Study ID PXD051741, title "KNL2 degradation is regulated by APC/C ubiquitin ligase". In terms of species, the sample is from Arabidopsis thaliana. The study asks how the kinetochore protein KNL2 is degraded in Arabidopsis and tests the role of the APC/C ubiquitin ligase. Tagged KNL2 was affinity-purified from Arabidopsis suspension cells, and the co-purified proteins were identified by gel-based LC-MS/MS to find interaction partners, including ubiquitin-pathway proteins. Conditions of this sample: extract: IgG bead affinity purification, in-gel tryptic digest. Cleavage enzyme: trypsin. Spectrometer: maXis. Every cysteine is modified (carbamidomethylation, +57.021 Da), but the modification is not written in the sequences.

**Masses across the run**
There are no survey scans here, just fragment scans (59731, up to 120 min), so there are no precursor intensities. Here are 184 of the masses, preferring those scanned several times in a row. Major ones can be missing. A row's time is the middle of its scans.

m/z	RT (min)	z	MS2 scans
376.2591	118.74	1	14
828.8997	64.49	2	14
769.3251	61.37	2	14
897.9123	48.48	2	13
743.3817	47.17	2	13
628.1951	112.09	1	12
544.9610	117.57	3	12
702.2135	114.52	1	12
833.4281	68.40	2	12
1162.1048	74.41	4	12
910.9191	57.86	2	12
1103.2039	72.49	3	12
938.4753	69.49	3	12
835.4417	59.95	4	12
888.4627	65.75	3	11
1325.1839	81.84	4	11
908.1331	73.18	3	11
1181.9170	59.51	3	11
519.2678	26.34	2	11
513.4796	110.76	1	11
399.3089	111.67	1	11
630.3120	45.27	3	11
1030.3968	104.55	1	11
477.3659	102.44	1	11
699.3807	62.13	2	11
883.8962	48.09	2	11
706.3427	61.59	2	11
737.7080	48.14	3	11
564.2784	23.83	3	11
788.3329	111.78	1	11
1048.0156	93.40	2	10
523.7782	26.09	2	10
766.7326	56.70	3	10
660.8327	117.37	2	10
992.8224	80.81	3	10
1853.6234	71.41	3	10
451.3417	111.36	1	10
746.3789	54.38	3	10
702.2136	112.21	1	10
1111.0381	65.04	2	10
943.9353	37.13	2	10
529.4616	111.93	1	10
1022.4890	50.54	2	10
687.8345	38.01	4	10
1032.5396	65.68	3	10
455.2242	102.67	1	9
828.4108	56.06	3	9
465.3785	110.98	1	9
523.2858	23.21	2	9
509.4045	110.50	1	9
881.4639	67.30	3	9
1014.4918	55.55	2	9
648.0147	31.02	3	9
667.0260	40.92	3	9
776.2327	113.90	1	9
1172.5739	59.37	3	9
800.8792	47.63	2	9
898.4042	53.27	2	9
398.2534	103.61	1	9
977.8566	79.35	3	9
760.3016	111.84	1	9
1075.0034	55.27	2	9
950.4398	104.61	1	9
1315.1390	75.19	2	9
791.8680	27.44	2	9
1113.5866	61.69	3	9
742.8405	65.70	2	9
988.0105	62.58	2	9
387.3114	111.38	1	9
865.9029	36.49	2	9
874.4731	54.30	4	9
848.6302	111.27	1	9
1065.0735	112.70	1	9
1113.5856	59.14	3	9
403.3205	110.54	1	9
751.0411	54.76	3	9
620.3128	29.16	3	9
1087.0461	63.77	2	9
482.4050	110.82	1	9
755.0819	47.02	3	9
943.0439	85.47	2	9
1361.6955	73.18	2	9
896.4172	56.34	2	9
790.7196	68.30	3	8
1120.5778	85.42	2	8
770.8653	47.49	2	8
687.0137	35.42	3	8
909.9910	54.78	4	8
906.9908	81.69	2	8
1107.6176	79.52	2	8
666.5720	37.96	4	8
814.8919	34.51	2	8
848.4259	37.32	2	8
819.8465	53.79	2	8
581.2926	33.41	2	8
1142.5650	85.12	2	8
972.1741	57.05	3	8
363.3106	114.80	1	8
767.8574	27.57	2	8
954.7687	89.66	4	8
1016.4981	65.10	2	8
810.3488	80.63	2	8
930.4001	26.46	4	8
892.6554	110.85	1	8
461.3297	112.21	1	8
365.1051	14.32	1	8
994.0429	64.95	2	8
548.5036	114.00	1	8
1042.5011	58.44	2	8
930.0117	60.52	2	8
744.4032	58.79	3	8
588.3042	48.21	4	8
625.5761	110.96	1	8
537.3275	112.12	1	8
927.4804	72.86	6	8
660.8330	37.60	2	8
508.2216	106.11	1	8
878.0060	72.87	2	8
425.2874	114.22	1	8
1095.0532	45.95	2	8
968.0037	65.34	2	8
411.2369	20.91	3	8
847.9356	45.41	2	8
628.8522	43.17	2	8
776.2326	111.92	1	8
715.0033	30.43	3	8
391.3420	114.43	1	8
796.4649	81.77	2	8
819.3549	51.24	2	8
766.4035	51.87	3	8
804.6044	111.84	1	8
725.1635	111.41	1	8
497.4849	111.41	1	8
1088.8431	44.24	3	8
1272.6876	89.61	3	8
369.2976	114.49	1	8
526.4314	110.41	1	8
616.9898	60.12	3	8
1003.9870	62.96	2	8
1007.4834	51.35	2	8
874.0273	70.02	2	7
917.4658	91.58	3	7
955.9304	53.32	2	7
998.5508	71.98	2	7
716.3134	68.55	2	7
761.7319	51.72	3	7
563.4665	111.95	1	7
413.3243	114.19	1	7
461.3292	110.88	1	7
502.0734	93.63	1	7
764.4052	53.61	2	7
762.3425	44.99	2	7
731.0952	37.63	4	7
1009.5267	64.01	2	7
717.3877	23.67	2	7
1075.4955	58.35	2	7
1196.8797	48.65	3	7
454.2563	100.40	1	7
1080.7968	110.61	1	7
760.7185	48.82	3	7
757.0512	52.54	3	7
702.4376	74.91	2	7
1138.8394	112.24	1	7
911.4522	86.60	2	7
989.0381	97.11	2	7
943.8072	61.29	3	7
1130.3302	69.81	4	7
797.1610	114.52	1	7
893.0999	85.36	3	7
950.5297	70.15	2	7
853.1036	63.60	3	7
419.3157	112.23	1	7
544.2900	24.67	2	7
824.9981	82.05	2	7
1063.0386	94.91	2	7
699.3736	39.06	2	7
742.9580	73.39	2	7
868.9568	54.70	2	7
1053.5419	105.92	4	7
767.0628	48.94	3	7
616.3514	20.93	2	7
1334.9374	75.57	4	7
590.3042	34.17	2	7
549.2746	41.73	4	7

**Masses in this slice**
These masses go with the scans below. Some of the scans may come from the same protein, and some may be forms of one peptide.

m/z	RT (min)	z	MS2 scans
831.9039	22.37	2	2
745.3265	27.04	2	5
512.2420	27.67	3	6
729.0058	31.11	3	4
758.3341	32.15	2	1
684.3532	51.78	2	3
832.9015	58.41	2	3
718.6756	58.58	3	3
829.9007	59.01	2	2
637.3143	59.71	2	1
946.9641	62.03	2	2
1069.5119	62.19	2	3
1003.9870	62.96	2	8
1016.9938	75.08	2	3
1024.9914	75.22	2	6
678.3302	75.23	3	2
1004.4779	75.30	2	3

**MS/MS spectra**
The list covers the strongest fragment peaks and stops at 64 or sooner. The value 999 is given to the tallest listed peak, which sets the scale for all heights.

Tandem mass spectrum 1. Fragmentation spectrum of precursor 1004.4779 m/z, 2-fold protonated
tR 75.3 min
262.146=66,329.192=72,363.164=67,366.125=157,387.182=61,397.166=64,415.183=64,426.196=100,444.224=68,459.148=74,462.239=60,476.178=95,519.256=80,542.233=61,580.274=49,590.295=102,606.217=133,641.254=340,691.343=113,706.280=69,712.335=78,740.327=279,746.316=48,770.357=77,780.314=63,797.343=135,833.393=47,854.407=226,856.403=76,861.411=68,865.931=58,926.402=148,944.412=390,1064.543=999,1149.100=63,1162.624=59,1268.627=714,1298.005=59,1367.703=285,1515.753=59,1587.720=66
Peak labels: 590.30 = y4, 691.34 = y5, 854.41 = y6, 1064.54 = y8, 1268.63 = y10, 1367.70 = y11, 641.25 = b5, 740.33 = b6, 797.34 = b7, 944.41 = b8, 476.18 = b4-18, 780.31 = b7-17, 926.40 = b8-18, 1587.72 = b13-17, 712.34 = a6, 462.24 = internal-SQFV
Interpretation: N[Deamidated]YSQFVGFPIYTWQEK
Reliability: 95%

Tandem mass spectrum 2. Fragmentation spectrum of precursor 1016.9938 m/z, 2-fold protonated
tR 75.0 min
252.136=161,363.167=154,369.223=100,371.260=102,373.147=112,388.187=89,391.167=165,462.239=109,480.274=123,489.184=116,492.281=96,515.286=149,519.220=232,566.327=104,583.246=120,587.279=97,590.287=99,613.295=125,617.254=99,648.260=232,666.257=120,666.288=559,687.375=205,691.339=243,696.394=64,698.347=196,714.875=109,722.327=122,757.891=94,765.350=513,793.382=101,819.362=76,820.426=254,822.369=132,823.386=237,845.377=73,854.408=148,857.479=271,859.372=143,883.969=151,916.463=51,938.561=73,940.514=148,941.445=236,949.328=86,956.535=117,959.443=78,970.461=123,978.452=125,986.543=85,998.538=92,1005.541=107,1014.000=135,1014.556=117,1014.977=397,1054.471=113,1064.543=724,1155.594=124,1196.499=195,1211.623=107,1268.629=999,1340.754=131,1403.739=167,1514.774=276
Against scan 1, the neutral mass is about 25.03 Da heavier. The peaks in common include scan 1's y4, y5, y6, y8 and y10. Moved by the same mass: scan 1's b5 to 666.29, b6 to 765.35, b7 to 822.37.
Peak labels: 590.29 = y4, 691.34 = y5, 854.41 = y6, 1064.54 = y8, 1211.62 = y9, 1268.63 = y10, 1514.77 = y12, 757.89 = y12^2+, 391.17 = b3, 519.22 = b4, 666.29 = b5, 765.35 = b6, 822.37 = b7, 373.15 = b3-18, 363.17 = a3
Interpretation: [Delta:H(2)C(2)]-NYSQFVGFPIYTWQEK
Reliability: 90%

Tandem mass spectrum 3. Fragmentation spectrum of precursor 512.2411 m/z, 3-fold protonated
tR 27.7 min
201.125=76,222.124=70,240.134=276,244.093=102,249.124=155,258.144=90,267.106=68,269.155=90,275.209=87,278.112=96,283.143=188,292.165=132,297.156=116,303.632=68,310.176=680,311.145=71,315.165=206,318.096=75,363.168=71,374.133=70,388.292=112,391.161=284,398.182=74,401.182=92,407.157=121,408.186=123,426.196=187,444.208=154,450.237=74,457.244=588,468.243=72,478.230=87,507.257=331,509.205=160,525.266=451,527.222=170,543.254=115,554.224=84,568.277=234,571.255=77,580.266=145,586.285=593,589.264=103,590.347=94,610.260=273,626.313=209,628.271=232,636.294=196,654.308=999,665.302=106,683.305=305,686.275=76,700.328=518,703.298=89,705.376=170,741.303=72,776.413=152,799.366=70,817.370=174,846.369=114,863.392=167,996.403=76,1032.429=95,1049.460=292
Peak labels: 310.18 = y2, 457.24 = y3, 586.29 = y4, 700.33 = y5, 863.39 = y6, 1049.46 = y8, 292.17 = y2-18, 568.28 = y4-18, 683.31 = y5-17, 846.37 = y6-17, 1032.43 = y8-17, 468.24 = b4-18, 525.27 = b5-18, 654.31 = b6-18, 817.37 = b7-18, 201.13 = a2, 240.13 = internal-EK-18, 244.09 = internal-NE, 258.14 = internal-EK, 278.11 = internal-YN, 297.16 = internal-EKG-18, 315.17 = internal-EKG, 391.16 = internal-NEF, 407.16 = internal-EYN, 444.21 = internal-EKGE, 478.23 = internal-KGEY, 554.22 = internal-YNEF
Interpretation: EVEKGEYNEFYK
Reliability: 99%

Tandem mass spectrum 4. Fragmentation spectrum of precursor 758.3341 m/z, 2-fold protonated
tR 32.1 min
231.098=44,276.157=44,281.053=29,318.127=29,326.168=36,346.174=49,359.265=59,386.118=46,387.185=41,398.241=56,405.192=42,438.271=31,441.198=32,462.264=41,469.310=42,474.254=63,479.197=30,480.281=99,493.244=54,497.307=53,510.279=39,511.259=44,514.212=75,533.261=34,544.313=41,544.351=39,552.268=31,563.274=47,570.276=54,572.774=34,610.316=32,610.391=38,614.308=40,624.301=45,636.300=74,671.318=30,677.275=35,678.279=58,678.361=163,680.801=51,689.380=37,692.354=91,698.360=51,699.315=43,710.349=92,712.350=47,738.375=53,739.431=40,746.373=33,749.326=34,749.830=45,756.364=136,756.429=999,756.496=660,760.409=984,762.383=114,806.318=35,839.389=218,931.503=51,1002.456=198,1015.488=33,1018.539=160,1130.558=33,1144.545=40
Peak labels: 563.27 = y5, 710.35 = y6, 839.39 = y7, 1002.46 = y8, 1130.56 = y9, 680.80 = y11^2+, 386.12 = b3, 514.21 = b4, 677.28 = b5, 806.32 = b6, 346.17 = y3-17, 749.33 = prec-18^2+, 749.83 = prec-18^2+ 13C
Interpretation: [Delta:H(2)C(2)]-EDDKYEFAESTR
Reliability: 55%
Also possible: none of these, probability 45%

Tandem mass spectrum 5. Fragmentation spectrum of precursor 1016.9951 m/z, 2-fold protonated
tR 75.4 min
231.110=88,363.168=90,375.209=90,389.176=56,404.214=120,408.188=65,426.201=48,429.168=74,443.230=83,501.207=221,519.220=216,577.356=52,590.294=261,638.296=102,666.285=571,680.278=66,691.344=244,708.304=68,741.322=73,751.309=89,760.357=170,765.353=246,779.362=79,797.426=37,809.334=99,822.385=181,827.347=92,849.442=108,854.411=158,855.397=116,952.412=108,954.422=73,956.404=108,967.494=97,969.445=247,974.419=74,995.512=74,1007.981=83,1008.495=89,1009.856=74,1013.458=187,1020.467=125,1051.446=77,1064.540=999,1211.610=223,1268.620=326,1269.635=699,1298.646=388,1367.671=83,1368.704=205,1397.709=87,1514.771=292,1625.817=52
Same precursor as scan 2 and at about the same time. Recurring here: scan 2's b7, y4, y5, y6, y8, y9, y10 and y12.
Peak labels: 404.21 = y3, 590.29 = y4, 691.34 = y5, 854.41 = y6, 967.49 = y7, 1064.54 = y8, 1211.61 = y9, 1268.62 = y10, 1514.77 = y12, 519.22 = b4, 666.29 = b5, 765.35 = b6, 822.39 = b7, 969.45 = b8, 1625.82 = y13-17, 501.21 = b4-18, 952.41 = b8-17, 363.17 = a3, 638.30 = a5, 1007.98 = prec-18^2+, 1008.50 = prec-17^2+
Interpretation: [Delta:H(2)C(2)]-NYSQFVGFPIYTWQEK
Reliability: 90%

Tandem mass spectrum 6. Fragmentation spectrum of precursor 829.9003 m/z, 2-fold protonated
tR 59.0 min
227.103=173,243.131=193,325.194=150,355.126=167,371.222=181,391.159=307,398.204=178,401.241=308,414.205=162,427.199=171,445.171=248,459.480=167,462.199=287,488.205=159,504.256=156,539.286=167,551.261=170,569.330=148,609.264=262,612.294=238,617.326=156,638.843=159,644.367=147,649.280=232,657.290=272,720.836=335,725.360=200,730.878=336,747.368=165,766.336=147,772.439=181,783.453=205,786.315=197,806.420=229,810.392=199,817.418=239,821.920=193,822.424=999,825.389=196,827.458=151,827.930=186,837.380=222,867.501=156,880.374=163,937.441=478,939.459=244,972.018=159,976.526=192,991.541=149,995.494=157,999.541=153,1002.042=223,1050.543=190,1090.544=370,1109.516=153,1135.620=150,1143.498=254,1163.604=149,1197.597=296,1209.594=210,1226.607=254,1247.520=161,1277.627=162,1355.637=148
Peak labels: 612.29 = y5, 725.36 = y6, 822.42 = y7, 937.44 = y8, 1050.54 = y9, 1197.60 = y10, 720.84 = y12^2+, 462.20 = b4, 609.26 = b5, 837.38 = b7, 747.37 = b13^2+, 445.17 = b4-17, 391.16 = internal-FNE
Interpretation: AFNEFLDPLAHTHF
Reliability: 99%

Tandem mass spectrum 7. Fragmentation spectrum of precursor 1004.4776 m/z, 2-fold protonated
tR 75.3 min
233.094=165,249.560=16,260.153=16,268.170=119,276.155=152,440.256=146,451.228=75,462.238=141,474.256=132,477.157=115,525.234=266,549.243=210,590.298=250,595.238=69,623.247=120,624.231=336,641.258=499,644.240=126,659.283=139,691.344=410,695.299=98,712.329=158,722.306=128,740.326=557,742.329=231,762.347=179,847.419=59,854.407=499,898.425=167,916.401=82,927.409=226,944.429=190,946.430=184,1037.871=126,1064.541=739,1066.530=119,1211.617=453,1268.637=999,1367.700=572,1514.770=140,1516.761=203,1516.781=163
The same precursor as scan 1 and at about the same time. Shared peaks include scan 1's b6, b8, y4, y5, y6, y8, y10 and y11.
Peak labels: 276.16 = y2, 590.30 = y4, 691.34 = y5, 854.41 = y6, 1064.54 = y8, 1211.62 = y9, 1268.64 = y10, 1367.70 = y11, 1514.77 = y12, 641.26 = b5, 740.33 = b6, 944.43 = b8, 477.16 = b4-17, 623.25 = b5-18, 624.23 = b5-17, 722.31 = b6-18, 712.33 = a6, 462.24 = internal-SQFV
Interpretation: N[Deamidated]YSQFVGFPIYTWQEK
Reliability: 90%

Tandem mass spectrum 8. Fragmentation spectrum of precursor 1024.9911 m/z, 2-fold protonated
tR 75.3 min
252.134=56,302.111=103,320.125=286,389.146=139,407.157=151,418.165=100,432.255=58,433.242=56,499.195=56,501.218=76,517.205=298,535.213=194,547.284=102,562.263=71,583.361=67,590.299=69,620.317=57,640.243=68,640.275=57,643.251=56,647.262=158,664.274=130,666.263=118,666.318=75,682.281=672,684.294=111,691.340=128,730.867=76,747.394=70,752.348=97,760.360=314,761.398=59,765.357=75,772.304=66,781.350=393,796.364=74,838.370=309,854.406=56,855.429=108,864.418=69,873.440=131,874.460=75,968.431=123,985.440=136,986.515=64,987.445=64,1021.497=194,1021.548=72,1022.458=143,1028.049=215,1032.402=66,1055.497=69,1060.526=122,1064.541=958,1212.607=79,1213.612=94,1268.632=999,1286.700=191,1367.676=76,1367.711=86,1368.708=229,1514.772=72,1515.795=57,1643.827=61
Against scan 5, this peptide measures about 15.99 Da heavier. Shared peaks include that scan's y4, y5, y6, y8, y10 and y12. Shifted by that mass: scan 5's b4 to 535.21, b5 to 682.28, b6 to 781.35, b7 to 838.37, b8 to 985.44.
Peak labels: 590.30 = y4, 691.34 = y5, 854.41 = y6, 1064.54 = y8, 1268.63 = y10, 1367.71 = y11, 1514.77 = y12, 320.13 = b2, 407.16 = b3, 535.21 = b4, 682.28 = b5, 781.35 = b6, 838.37 = b7, 985.44 = b8, 302.11 = b2-18, 389.15 = b3-18, 517.21 = b4-18, 664.27 = b5-18
Interpretation: [Acetyl]-NYSQFVGFPIYTWQEK
Reliability: 90%

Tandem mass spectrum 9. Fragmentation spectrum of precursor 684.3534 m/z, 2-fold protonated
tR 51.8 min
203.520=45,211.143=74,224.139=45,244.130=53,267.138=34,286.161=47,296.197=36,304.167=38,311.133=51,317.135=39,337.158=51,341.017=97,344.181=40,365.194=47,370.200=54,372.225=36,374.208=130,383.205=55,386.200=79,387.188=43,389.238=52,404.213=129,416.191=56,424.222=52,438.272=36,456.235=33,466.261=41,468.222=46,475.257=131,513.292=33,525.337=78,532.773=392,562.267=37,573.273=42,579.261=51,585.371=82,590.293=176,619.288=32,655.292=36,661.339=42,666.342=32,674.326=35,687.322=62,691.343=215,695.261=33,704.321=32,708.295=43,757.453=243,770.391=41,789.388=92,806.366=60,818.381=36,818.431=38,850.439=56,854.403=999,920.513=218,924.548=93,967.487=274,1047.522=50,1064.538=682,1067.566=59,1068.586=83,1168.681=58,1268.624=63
Against scan 7, this peptide measures about 640.25 Da lighter. Shared peaks include that scan's y4, y5, y6, y8 and y10.
Peak labels: 404.21 = y3, 590.29 = y4, 691.34 = y5, 854.40 = y6, 967.49 = y7, 1064.54 = y8, 532.77 = y8^2+, 1268.62 = y10, 304.17 = b3, 386.20 = y3-18, 387.19 = y3-17, 1047.52 = y8-17, 383.21 = b4-18, 211.14 = internal-PI, 374.21 = internal-PIY, 416.19 = internal-TWQ, 475.26 = internal-PIYT, 789.39 = internal-PIYTWQ
Interpretation: VGFPIYTWQEK
Reliability: 99%

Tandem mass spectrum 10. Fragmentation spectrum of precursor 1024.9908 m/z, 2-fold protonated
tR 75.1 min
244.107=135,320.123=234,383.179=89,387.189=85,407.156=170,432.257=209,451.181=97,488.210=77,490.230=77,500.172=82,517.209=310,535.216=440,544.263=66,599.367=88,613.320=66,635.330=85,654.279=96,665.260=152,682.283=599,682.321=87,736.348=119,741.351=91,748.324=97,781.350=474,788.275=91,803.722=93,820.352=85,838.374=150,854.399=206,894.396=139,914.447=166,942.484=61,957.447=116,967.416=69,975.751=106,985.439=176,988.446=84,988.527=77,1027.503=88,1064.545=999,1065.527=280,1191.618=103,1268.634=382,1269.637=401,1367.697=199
Same precursor as scan 8 and at about the same time. Shared peaks include that scan's b5, b6, b7, b8, y6, y8, y10 and y11.
Peak labels: 854.40 = y6, 1064.55 = y8, 1268.63 = y10, 1367.70 = y11, 320.12 = b2, 407.16 = b3, 535.22 = b4, 682.28 = b5, 781.35 = b6, 838.37 = b7, 985.44 = b8, 387.19 = y3-17, 517.21 = b4-18, 665.26 = b5-17, 820.35 = b7-18, 957.45 = a8, 1269.64 = y10 13C
Interpretation: [Acetyl]-NYSQFVGFPIYTWQEK
Reliability: 90%

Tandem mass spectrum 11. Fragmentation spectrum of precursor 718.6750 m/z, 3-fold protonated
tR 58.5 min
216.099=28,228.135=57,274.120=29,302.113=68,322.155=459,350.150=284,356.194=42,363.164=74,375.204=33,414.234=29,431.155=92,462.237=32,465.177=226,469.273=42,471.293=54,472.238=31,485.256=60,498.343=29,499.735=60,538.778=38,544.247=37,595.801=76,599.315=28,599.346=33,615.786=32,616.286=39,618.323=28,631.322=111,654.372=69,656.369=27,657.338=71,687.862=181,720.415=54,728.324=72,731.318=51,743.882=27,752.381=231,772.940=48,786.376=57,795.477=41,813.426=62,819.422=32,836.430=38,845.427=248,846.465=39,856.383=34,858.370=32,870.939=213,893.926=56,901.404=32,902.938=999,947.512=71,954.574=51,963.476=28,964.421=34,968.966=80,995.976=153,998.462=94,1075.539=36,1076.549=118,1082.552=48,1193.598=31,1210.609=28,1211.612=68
Peak labels: 322.16 = y2, 846.47 = y6, 947.51 = y7, 1076.55 = y8, 538.78 = y8^2+, 595.80 = y9^2+, 631.32 = y10^2+, 687.86 = y11^2+, 752.38 = y12^2+, 845.43 = y13^2+, 902.94 = y14^2+, 995.98 = y15^2+, 350.15 = b2, 465.18 = b3, 964.42 = b7, 654.37 = y5-64, 813.43 = y13-64^2+, 870.94 = y14-64^2+, 893.93 = y14-18^2+, 274.12 = internal-WD-28, 302.11 = internal-WD, 431.16 = internal-DWE
Interpretation: YWDWELANETKPLWM[Oxidation]R
Reliability: 99%

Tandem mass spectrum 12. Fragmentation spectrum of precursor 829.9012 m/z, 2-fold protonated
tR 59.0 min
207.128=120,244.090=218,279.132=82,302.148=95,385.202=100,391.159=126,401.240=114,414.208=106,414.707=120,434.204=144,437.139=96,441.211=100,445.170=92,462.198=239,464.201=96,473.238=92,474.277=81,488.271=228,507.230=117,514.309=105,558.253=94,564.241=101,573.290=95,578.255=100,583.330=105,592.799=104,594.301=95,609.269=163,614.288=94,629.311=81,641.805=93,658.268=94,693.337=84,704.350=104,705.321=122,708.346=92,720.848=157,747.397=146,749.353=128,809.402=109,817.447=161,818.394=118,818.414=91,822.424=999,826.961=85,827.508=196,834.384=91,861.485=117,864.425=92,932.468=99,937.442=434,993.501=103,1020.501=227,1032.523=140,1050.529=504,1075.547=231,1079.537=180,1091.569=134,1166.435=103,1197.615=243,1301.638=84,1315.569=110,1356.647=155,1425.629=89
Same precursor as scan 6 and at about the same time. The peaks in common include scan 6's b4, b5, y7, y8, y9, y10 and y12^2+.
Peak labels: 822.42 = y7, 937.44 = y8, 1050.53 = y9, 1197.62 = y10, 720.85 = y12^2+, 462.20 = b4, 609.27 = b5, 1356.65 = b12, 1032.52 = y9-18, 445.17 = b4-17, 704.35 = b6-18, 705.32 = b6-17, 434.20 = a4, 391.16 = internal-FNE, 473.24 = internal-FLDP
Interpretation: AFNEFLDPLAHTHF
Reliability: 90%

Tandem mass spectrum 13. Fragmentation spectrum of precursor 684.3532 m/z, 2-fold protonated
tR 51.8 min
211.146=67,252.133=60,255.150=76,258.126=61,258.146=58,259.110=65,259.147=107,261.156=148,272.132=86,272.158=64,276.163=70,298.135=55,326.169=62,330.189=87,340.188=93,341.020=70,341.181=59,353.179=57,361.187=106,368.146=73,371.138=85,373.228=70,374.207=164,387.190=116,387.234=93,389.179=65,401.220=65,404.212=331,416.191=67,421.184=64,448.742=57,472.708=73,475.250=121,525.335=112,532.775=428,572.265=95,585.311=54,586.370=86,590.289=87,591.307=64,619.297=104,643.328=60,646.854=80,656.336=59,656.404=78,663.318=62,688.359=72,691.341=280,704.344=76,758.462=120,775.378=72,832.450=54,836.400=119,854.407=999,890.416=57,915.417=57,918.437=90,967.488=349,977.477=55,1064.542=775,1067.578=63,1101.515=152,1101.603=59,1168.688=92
The same precursor as scan 9 and at about the same time. Recurring here: scan 9's y3, y4, y5, y6, y7, y8 and y8^2+.
Peak labels: 404.21 = y3, 590.29 = y4, 691.34 = y5, 854.41 = y6, 967.49 = y7, 1064.54 = y8, 532.78 = y8^2+, 401.22 = b4, 258.15 = y2-18, 387.19 = y3-17, 836.40 = y6-18, 211.15 = internal-PI, 374.21 = internal-PIY, 416.19 = internal-TWQ
Interpretation: VGFPIYTWQEK
Reliability: 99%

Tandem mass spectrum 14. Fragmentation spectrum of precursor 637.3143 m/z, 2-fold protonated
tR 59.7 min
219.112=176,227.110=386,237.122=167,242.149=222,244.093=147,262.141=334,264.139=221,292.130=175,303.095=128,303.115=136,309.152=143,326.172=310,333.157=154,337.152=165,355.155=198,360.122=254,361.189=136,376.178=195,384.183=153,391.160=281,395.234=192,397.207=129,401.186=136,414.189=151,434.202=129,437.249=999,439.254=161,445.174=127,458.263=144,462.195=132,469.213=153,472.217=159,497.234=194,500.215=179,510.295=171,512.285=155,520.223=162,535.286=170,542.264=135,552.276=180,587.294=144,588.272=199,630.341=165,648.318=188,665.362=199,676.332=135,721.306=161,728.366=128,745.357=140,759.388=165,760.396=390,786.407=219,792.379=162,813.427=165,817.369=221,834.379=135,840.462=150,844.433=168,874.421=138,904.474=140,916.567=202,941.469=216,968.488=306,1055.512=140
Against scan 6, the neutral mass is about 385.17 Da lighter. The peaks in common include that scan's b4. Moved by the same mass: that scan's y7 to 437.25 (y4 here), y8 to 552.28 (y5 here), y9 to 665.36 (y6 here).
Peak labels: 227.11 = y2, 437.25 = y4, 552.28 = y5, 665.36 = y6, 941.47 = y8, 1055.51 = y9, 219.11 = b2, 333.16 = b3, 462.20 = b4, 445.17 = b4-17, 434.20 = a4, 326.17 = internal-LDP, 391.16 = internal-FNE, 397.21 = internal-DPLA, 439.25 = internal-LDPL
Interpretation: AFNEFLDPLAH
Reliability: 99%

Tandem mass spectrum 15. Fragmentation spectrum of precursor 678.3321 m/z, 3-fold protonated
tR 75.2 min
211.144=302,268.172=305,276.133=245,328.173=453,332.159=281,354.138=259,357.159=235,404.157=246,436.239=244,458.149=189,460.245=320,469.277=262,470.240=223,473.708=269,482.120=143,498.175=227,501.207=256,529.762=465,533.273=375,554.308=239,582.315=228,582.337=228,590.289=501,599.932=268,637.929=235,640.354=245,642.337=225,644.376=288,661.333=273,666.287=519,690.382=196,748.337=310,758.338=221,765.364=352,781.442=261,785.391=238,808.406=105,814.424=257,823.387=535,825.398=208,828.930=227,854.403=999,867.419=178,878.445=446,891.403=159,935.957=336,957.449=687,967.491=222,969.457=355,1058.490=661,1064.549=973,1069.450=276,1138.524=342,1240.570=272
Same neutral mass and time as scan 2, whose b5, b6, y4, y6 and y8 are here too. So this is probably the same peptide, although on its own this scan gives no match.
Peak labels: none
Interpretation: unidentified

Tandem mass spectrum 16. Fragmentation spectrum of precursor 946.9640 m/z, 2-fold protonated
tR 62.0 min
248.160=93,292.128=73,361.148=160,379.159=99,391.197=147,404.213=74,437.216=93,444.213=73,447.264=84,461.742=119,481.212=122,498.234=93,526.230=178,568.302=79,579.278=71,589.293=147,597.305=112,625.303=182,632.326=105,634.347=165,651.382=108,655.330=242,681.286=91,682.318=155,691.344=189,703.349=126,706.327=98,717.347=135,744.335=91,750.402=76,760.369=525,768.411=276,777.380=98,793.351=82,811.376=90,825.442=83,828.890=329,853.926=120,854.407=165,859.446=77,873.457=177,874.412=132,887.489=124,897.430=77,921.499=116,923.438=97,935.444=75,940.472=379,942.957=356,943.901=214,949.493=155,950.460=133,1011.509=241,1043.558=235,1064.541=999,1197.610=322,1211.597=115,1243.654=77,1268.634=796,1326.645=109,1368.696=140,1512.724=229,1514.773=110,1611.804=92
Relative to scan 9, this peptide measures about 525.22 Da heavier. The peaks in common include that scan's y3, y5, y6, y8 and y10.
Peak labels: 404.21 = y3, 691.34 = y5, 854.41 = y6, 1064.54 = y8, 1211.60 = y9, 1268.63 = y10, 1514.77 = y12, 379.16 = b3, 526.23 = b4, 625.30 = b5, 682.32 = b6, 949.49 = y7-18, 950.46 = y7-17, 597.31 = y9-18^2+, 361.15 = b3-18, 811.38 = b7-18, 498.23 = a4
Interpretation: YSQFVGFPIYTWQEK
Reliability: 99%

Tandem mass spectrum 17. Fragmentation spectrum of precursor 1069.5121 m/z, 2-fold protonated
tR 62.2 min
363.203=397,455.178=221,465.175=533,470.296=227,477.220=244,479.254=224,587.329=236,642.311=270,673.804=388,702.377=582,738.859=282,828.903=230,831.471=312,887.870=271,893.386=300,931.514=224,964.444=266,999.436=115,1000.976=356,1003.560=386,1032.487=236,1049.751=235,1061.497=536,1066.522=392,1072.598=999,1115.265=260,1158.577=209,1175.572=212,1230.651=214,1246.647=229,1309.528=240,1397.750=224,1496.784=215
Peak labels: 702.38 = y5, 931.51 = y7, 465.18 = b3, 893.39 = b6, 828.90 = y13-17^2+
Interpretation: YWDWELANETKPLWMR
Reliability: 90%

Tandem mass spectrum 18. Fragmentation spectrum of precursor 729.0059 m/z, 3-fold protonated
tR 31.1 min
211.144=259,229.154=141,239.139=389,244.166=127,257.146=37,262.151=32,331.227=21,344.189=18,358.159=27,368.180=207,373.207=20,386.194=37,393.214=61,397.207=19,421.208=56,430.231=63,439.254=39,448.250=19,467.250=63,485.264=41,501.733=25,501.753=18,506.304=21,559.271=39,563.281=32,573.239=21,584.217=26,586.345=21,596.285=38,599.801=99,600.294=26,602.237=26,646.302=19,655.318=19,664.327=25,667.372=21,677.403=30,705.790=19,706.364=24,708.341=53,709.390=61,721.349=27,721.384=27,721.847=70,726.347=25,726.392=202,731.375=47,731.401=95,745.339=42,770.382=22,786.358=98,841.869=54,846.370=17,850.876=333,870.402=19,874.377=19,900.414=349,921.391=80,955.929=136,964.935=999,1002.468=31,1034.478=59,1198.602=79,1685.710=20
Peak labels: 244.17 = y2, 373.21 = y3, 430.23 = y4, 559.27 = y5, 745.34 = y7, 874.38 = y8, 1002.47 = y9, 501.73 = y9^2+, 1198.60 = y11, 599.80 = y11^2+, 664.33 = y12^2+, 721.85 = y13^2+, 786.36 = y14^2+, 850.88 = y15^2+, 900.41 = y16^2+, 964.94 = y17^2+, 257.15 = b2, 386.19 = b3, 485.26 = b4, 655.32 = y12-18^2+, 841.87 = y15-18^2+, 955.93 = y17-18^2+, 239.14 = b2-18, 368.18 = b3-18, 467.25 = b4-18, 596.29 = b5-18, 229.15 = a2, 358.16 = internal-EVE
Interpretation: [Acetyl]-TIEVEEDEPVKEGEEGEPK
Reliability: 80%
Also possible: none of these, probability 20%

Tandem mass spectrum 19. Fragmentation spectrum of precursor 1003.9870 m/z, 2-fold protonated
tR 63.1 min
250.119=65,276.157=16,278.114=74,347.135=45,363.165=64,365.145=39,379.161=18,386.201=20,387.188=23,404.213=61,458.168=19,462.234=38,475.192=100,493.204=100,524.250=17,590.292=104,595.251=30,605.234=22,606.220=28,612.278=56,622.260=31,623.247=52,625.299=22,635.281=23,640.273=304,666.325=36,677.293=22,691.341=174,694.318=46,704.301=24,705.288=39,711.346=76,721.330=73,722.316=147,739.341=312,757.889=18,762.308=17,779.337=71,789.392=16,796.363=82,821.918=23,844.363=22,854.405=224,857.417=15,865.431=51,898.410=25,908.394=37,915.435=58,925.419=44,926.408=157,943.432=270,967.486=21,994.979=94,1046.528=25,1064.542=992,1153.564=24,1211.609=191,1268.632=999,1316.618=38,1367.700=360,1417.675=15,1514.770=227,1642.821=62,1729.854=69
Compared with scan 7, this peptide measures about 0.98 Da lighter. The peaks in common include scan 7's y4, y5, y6, y8, y9, y10, y11 and y12. Moved by the same mass: that scan's b5 to 640.27, b6 to 739.34, b8 to 943.43.
Peak labels: 276.16 = y2, 404.21 = y3, 590.29 = y4, 691.34 = y5, 854.41 = y6, 967.49 = y7, 1064.54 = y8, 1211.61 = y9, 1268.63 = y10, 1367.70 = y11, 1514.77 = y12, 757.89 = y12^2+, 1642.82 = y13, 821.92 = y13^2+, 1729.85 = y14, 865.43 = y14^2+, 278.11 = b2, 365.15 = b3, 493.20 = b4, 640.27 = b5, 739.34 = b6, 796.36 = b7, 943.43 = b8, 1153.56 = b10, 1417.68 = b12, 386.20 = y3-18, 387.19 = y3-17, 1046.53 = y8-18, 347.14 = b3-18, 475.19 = b4-18, 622.26 = b5-18, 623.25 = b5-17, 721.33 = b6-18, 722.32 = b6-17, 779.34 = b7-17, 925.42 = b8-18, 926.41 = b8-17, 250.12 = a2, 612.28 = a5, 711.35 = a6, 915.44 = a8, 994.98 = prec-18^2+, 363.17 = internal-SQF, 379.16 = internal-YSQ, 462.23 = internal-SQFV, 789.39 = internal-PIYTWQ
Interpretation: NYSQFVGFPIYTWQEK
Reliability: 99%

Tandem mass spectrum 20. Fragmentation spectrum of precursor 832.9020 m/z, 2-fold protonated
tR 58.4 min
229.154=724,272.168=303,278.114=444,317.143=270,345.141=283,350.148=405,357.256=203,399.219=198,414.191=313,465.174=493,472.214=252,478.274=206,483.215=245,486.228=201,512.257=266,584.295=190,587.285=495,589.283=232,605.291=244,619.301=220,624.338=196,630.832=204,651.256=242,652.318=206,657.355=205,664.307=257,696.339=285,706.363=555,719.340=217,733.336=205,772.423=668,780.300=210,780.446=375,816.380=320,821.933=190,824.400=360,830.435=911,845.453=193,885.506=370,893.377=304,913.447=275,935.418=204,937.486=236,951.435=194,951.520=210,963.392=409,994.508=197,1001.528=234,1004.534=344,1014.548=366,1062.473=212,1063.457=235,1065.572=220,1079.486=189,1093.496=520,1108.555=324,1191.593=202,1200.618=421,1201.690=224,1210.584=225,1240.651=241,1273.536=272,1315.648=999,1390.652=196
Compared with scan 17, this peptide measures about 473.22 Da lighter. Shared peaks include that scan's b3 and b6. Moved by the same mass: that scan's y5 to 229.15 (y2 here).
Peak labels: 229.15 = y2, 357.26 = y3, 772.42 = y7, 885.51 = y8, 1014.55 = y9, 1200.62 = y10, 1315.65 = y11, 350.15 = b2, 465.17 = b3, 651.26 = b4, 780.30 = b5, 893.38 = b6, 824.40 = prec-17^2+, 345.14 = internal-NET
Interpretation: YWDWELANETKPL
Reliability: 99%

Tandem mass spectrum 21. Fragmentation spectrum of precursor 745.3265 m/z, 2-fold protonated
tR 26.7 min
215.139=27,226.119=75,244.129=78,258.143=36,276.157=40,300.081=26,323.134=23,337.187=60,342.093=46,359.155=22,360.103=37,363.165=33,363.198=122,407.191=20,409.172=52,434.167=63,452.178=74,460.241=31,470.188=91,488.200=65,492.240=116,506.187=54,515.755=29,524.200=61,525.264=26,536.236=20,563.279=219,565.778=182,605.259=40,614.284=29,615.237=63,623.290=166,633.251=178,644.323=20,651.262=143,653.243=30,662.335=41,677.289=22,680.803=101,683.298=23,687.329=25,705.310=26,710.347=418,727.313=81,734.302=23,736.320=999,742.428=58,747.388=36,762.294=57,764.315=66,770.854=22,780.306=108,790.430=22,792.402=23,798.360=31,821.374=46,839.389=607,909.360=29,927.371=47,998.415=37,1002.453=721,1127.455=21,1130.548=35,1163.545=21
Peak labels: 363.20 = y3, 492.24 = y4, 563.28 = y5, 710.35 = y6, 839.39 = y7, 1002.45 = y8, 1130.55 = y9, 565.78 = y9^2+, 623.29 = y10^2+, 680.80 = y11^2+, 360.10 = b3, 488.20 = b4, 651.26 = b5, 780.31 = b6, 927.37 = b7, 998.42 = b8, 1127.46 = b9, 821.37 = y7-18, 614.28 = y10-18^2+, 342.09 = b3-18, 470.19 = b4-18, 633.25 = b5-18, 762.29 = b6-18, 909.36 = b7-18, 736.32 = prec-18^2+, 244.13 = internal-DK, 359.16 = internal-DDK, 407.19 = internal-DKY, 536.24 = internal-DKYE
Interpretation: EDDKYEFAESTR
Reliability: 99%

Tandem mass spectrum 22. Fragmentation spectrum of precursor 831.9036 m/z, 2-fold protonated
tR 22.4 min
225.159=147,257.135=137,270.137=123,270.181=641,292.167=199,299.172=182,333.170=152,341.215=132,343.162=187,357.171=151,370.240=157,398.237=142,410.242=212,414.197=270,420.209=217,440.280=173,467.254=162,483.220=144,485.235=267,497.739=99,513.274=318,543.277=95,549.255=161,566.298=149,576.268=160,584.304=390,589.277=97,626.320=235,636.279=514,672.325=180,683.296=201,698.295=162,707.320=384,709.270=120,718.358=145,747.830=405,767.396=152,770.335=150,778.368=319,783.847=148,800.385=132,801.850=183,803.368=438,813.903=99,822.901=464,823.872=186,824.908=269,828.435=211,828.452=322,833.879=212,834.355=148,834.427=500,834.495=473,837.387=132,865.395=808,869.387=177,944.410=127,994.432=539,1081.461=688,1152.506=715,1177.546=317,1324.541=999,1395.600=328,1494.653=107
Peak labels: 828.44 = y6, 1177.55 = y9, 589.28 = y9^2+, 767.40 = y12^2+, 543.28 = b5, 672.33 = b6, 822.90 = prec-18^2+
Interpretation: EVEKGEYNEFYKK
Reliability: 90%

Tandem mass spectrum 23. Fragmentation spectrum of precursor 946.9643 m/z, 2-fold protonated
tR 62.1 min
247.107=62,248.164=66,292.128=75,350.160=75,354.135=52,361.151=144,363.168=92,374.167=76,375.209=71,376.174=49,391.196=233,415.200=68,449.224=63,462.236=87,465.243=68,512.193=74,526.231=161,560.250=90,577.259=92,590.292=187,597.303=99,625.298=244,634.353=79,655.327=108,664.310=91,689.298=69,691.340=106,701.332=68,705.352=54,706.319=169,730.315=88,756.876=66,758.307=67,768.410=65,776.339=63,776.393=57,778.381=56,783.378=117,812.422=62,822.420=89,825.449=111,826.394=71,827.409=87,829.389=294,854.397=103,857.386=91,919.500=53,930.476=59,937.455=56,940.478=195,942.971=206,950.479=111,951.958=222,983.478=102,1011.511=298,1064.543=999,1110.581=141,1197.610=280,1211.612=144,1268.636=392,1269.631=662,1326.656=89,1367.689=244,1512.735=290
Same precursor as scan 16 and at about the same time. Recurring here: scan 16's b4, b5, y5, y6, y8, y9 and y10.
Peak labels: 590.29 = y4, 691.34 = y5, 854.40 = y6, 1064.54 = y8, 1211.61 = y9, 1268.64 = y10, 1367.69 = y11, 526.23 = b4, 625.30 = b5, 829.39 = b7, 597.30 = y9-18^2+, 361.15 = b3-18, 664.31 = b6-18, 363.17 = internal-SQF, 462.24 = internal-SQFV
Interpretation: YSQFVGFPIYTWQEK
Reliability: 99%

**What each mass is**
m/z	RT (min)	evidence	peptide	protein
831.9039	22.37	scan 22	EVEKGEYNEFYKK	HSP90-5
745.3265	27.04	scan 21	EDDKYEFAESTR	HSP90-5
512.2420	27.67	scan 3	EVEKGEYNEFYK	HSP90-5
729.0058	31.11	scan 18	[Acetyl]-TIEVEEDEPVKEGEEGEPK (uncertain)	HSP90-5, if the peptide is right
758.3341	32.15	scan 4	[Delta:H(2)C(2)]-EDDKYEFAESTR (uncertain)	HSP90-5, if the peptide is right
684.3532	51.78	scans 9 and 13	VGFPIYTWQEK	HSP90-5
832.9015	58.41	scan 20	YWDWELANETKPL	HSP90-5
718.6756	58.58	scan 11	YWDWELANETKPLWM[Oxidation]R	HSP90-5
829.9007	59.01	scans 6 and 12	AFNEFLDPLAHTHF	HSP90-5
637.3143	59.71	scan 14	AFNEFLDPLAH	HSP90-5
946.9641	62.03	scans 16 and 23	YSQFVGFPIYTWQEK	HSP90-5
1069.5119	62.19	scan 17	YWDWELANETKPLWMR	HSP90-5
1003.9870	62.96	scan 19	NYSQFVGFPIYTWQEK	HSP90-5
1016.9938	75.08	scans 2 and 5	[Delta:H(2)C(2)]-NYSQFVGFPIYTWQEK	HSP90-5
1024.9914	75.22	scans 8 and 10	[Acetyl]-NYSQFVGFPIYTWQEK	HSP90-5
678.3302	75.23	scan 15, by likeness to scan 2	[Delta:H(2)C(2)]-NYSQFVGFPIYTWQEK	HSP90-5
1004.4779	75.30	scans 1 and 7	N[Deamidated]YSQFVGFPIYTWQEK	HSP90-5

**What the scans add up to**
- Scans 1, 2, 3, 5, 6, 7, 8, 9, 10, 11, 12, 13, 14, 16, 17, 19, 20, 21, 22 and 23: 10 peptides of Heat shock protein 90-5, chloroplastic (HSP90-5, Q9SIF2). These scans cover residues 259-270, 277-292, 323-338 and 342-368 of its 780 residues. Scans 4 and 18 may belong here too.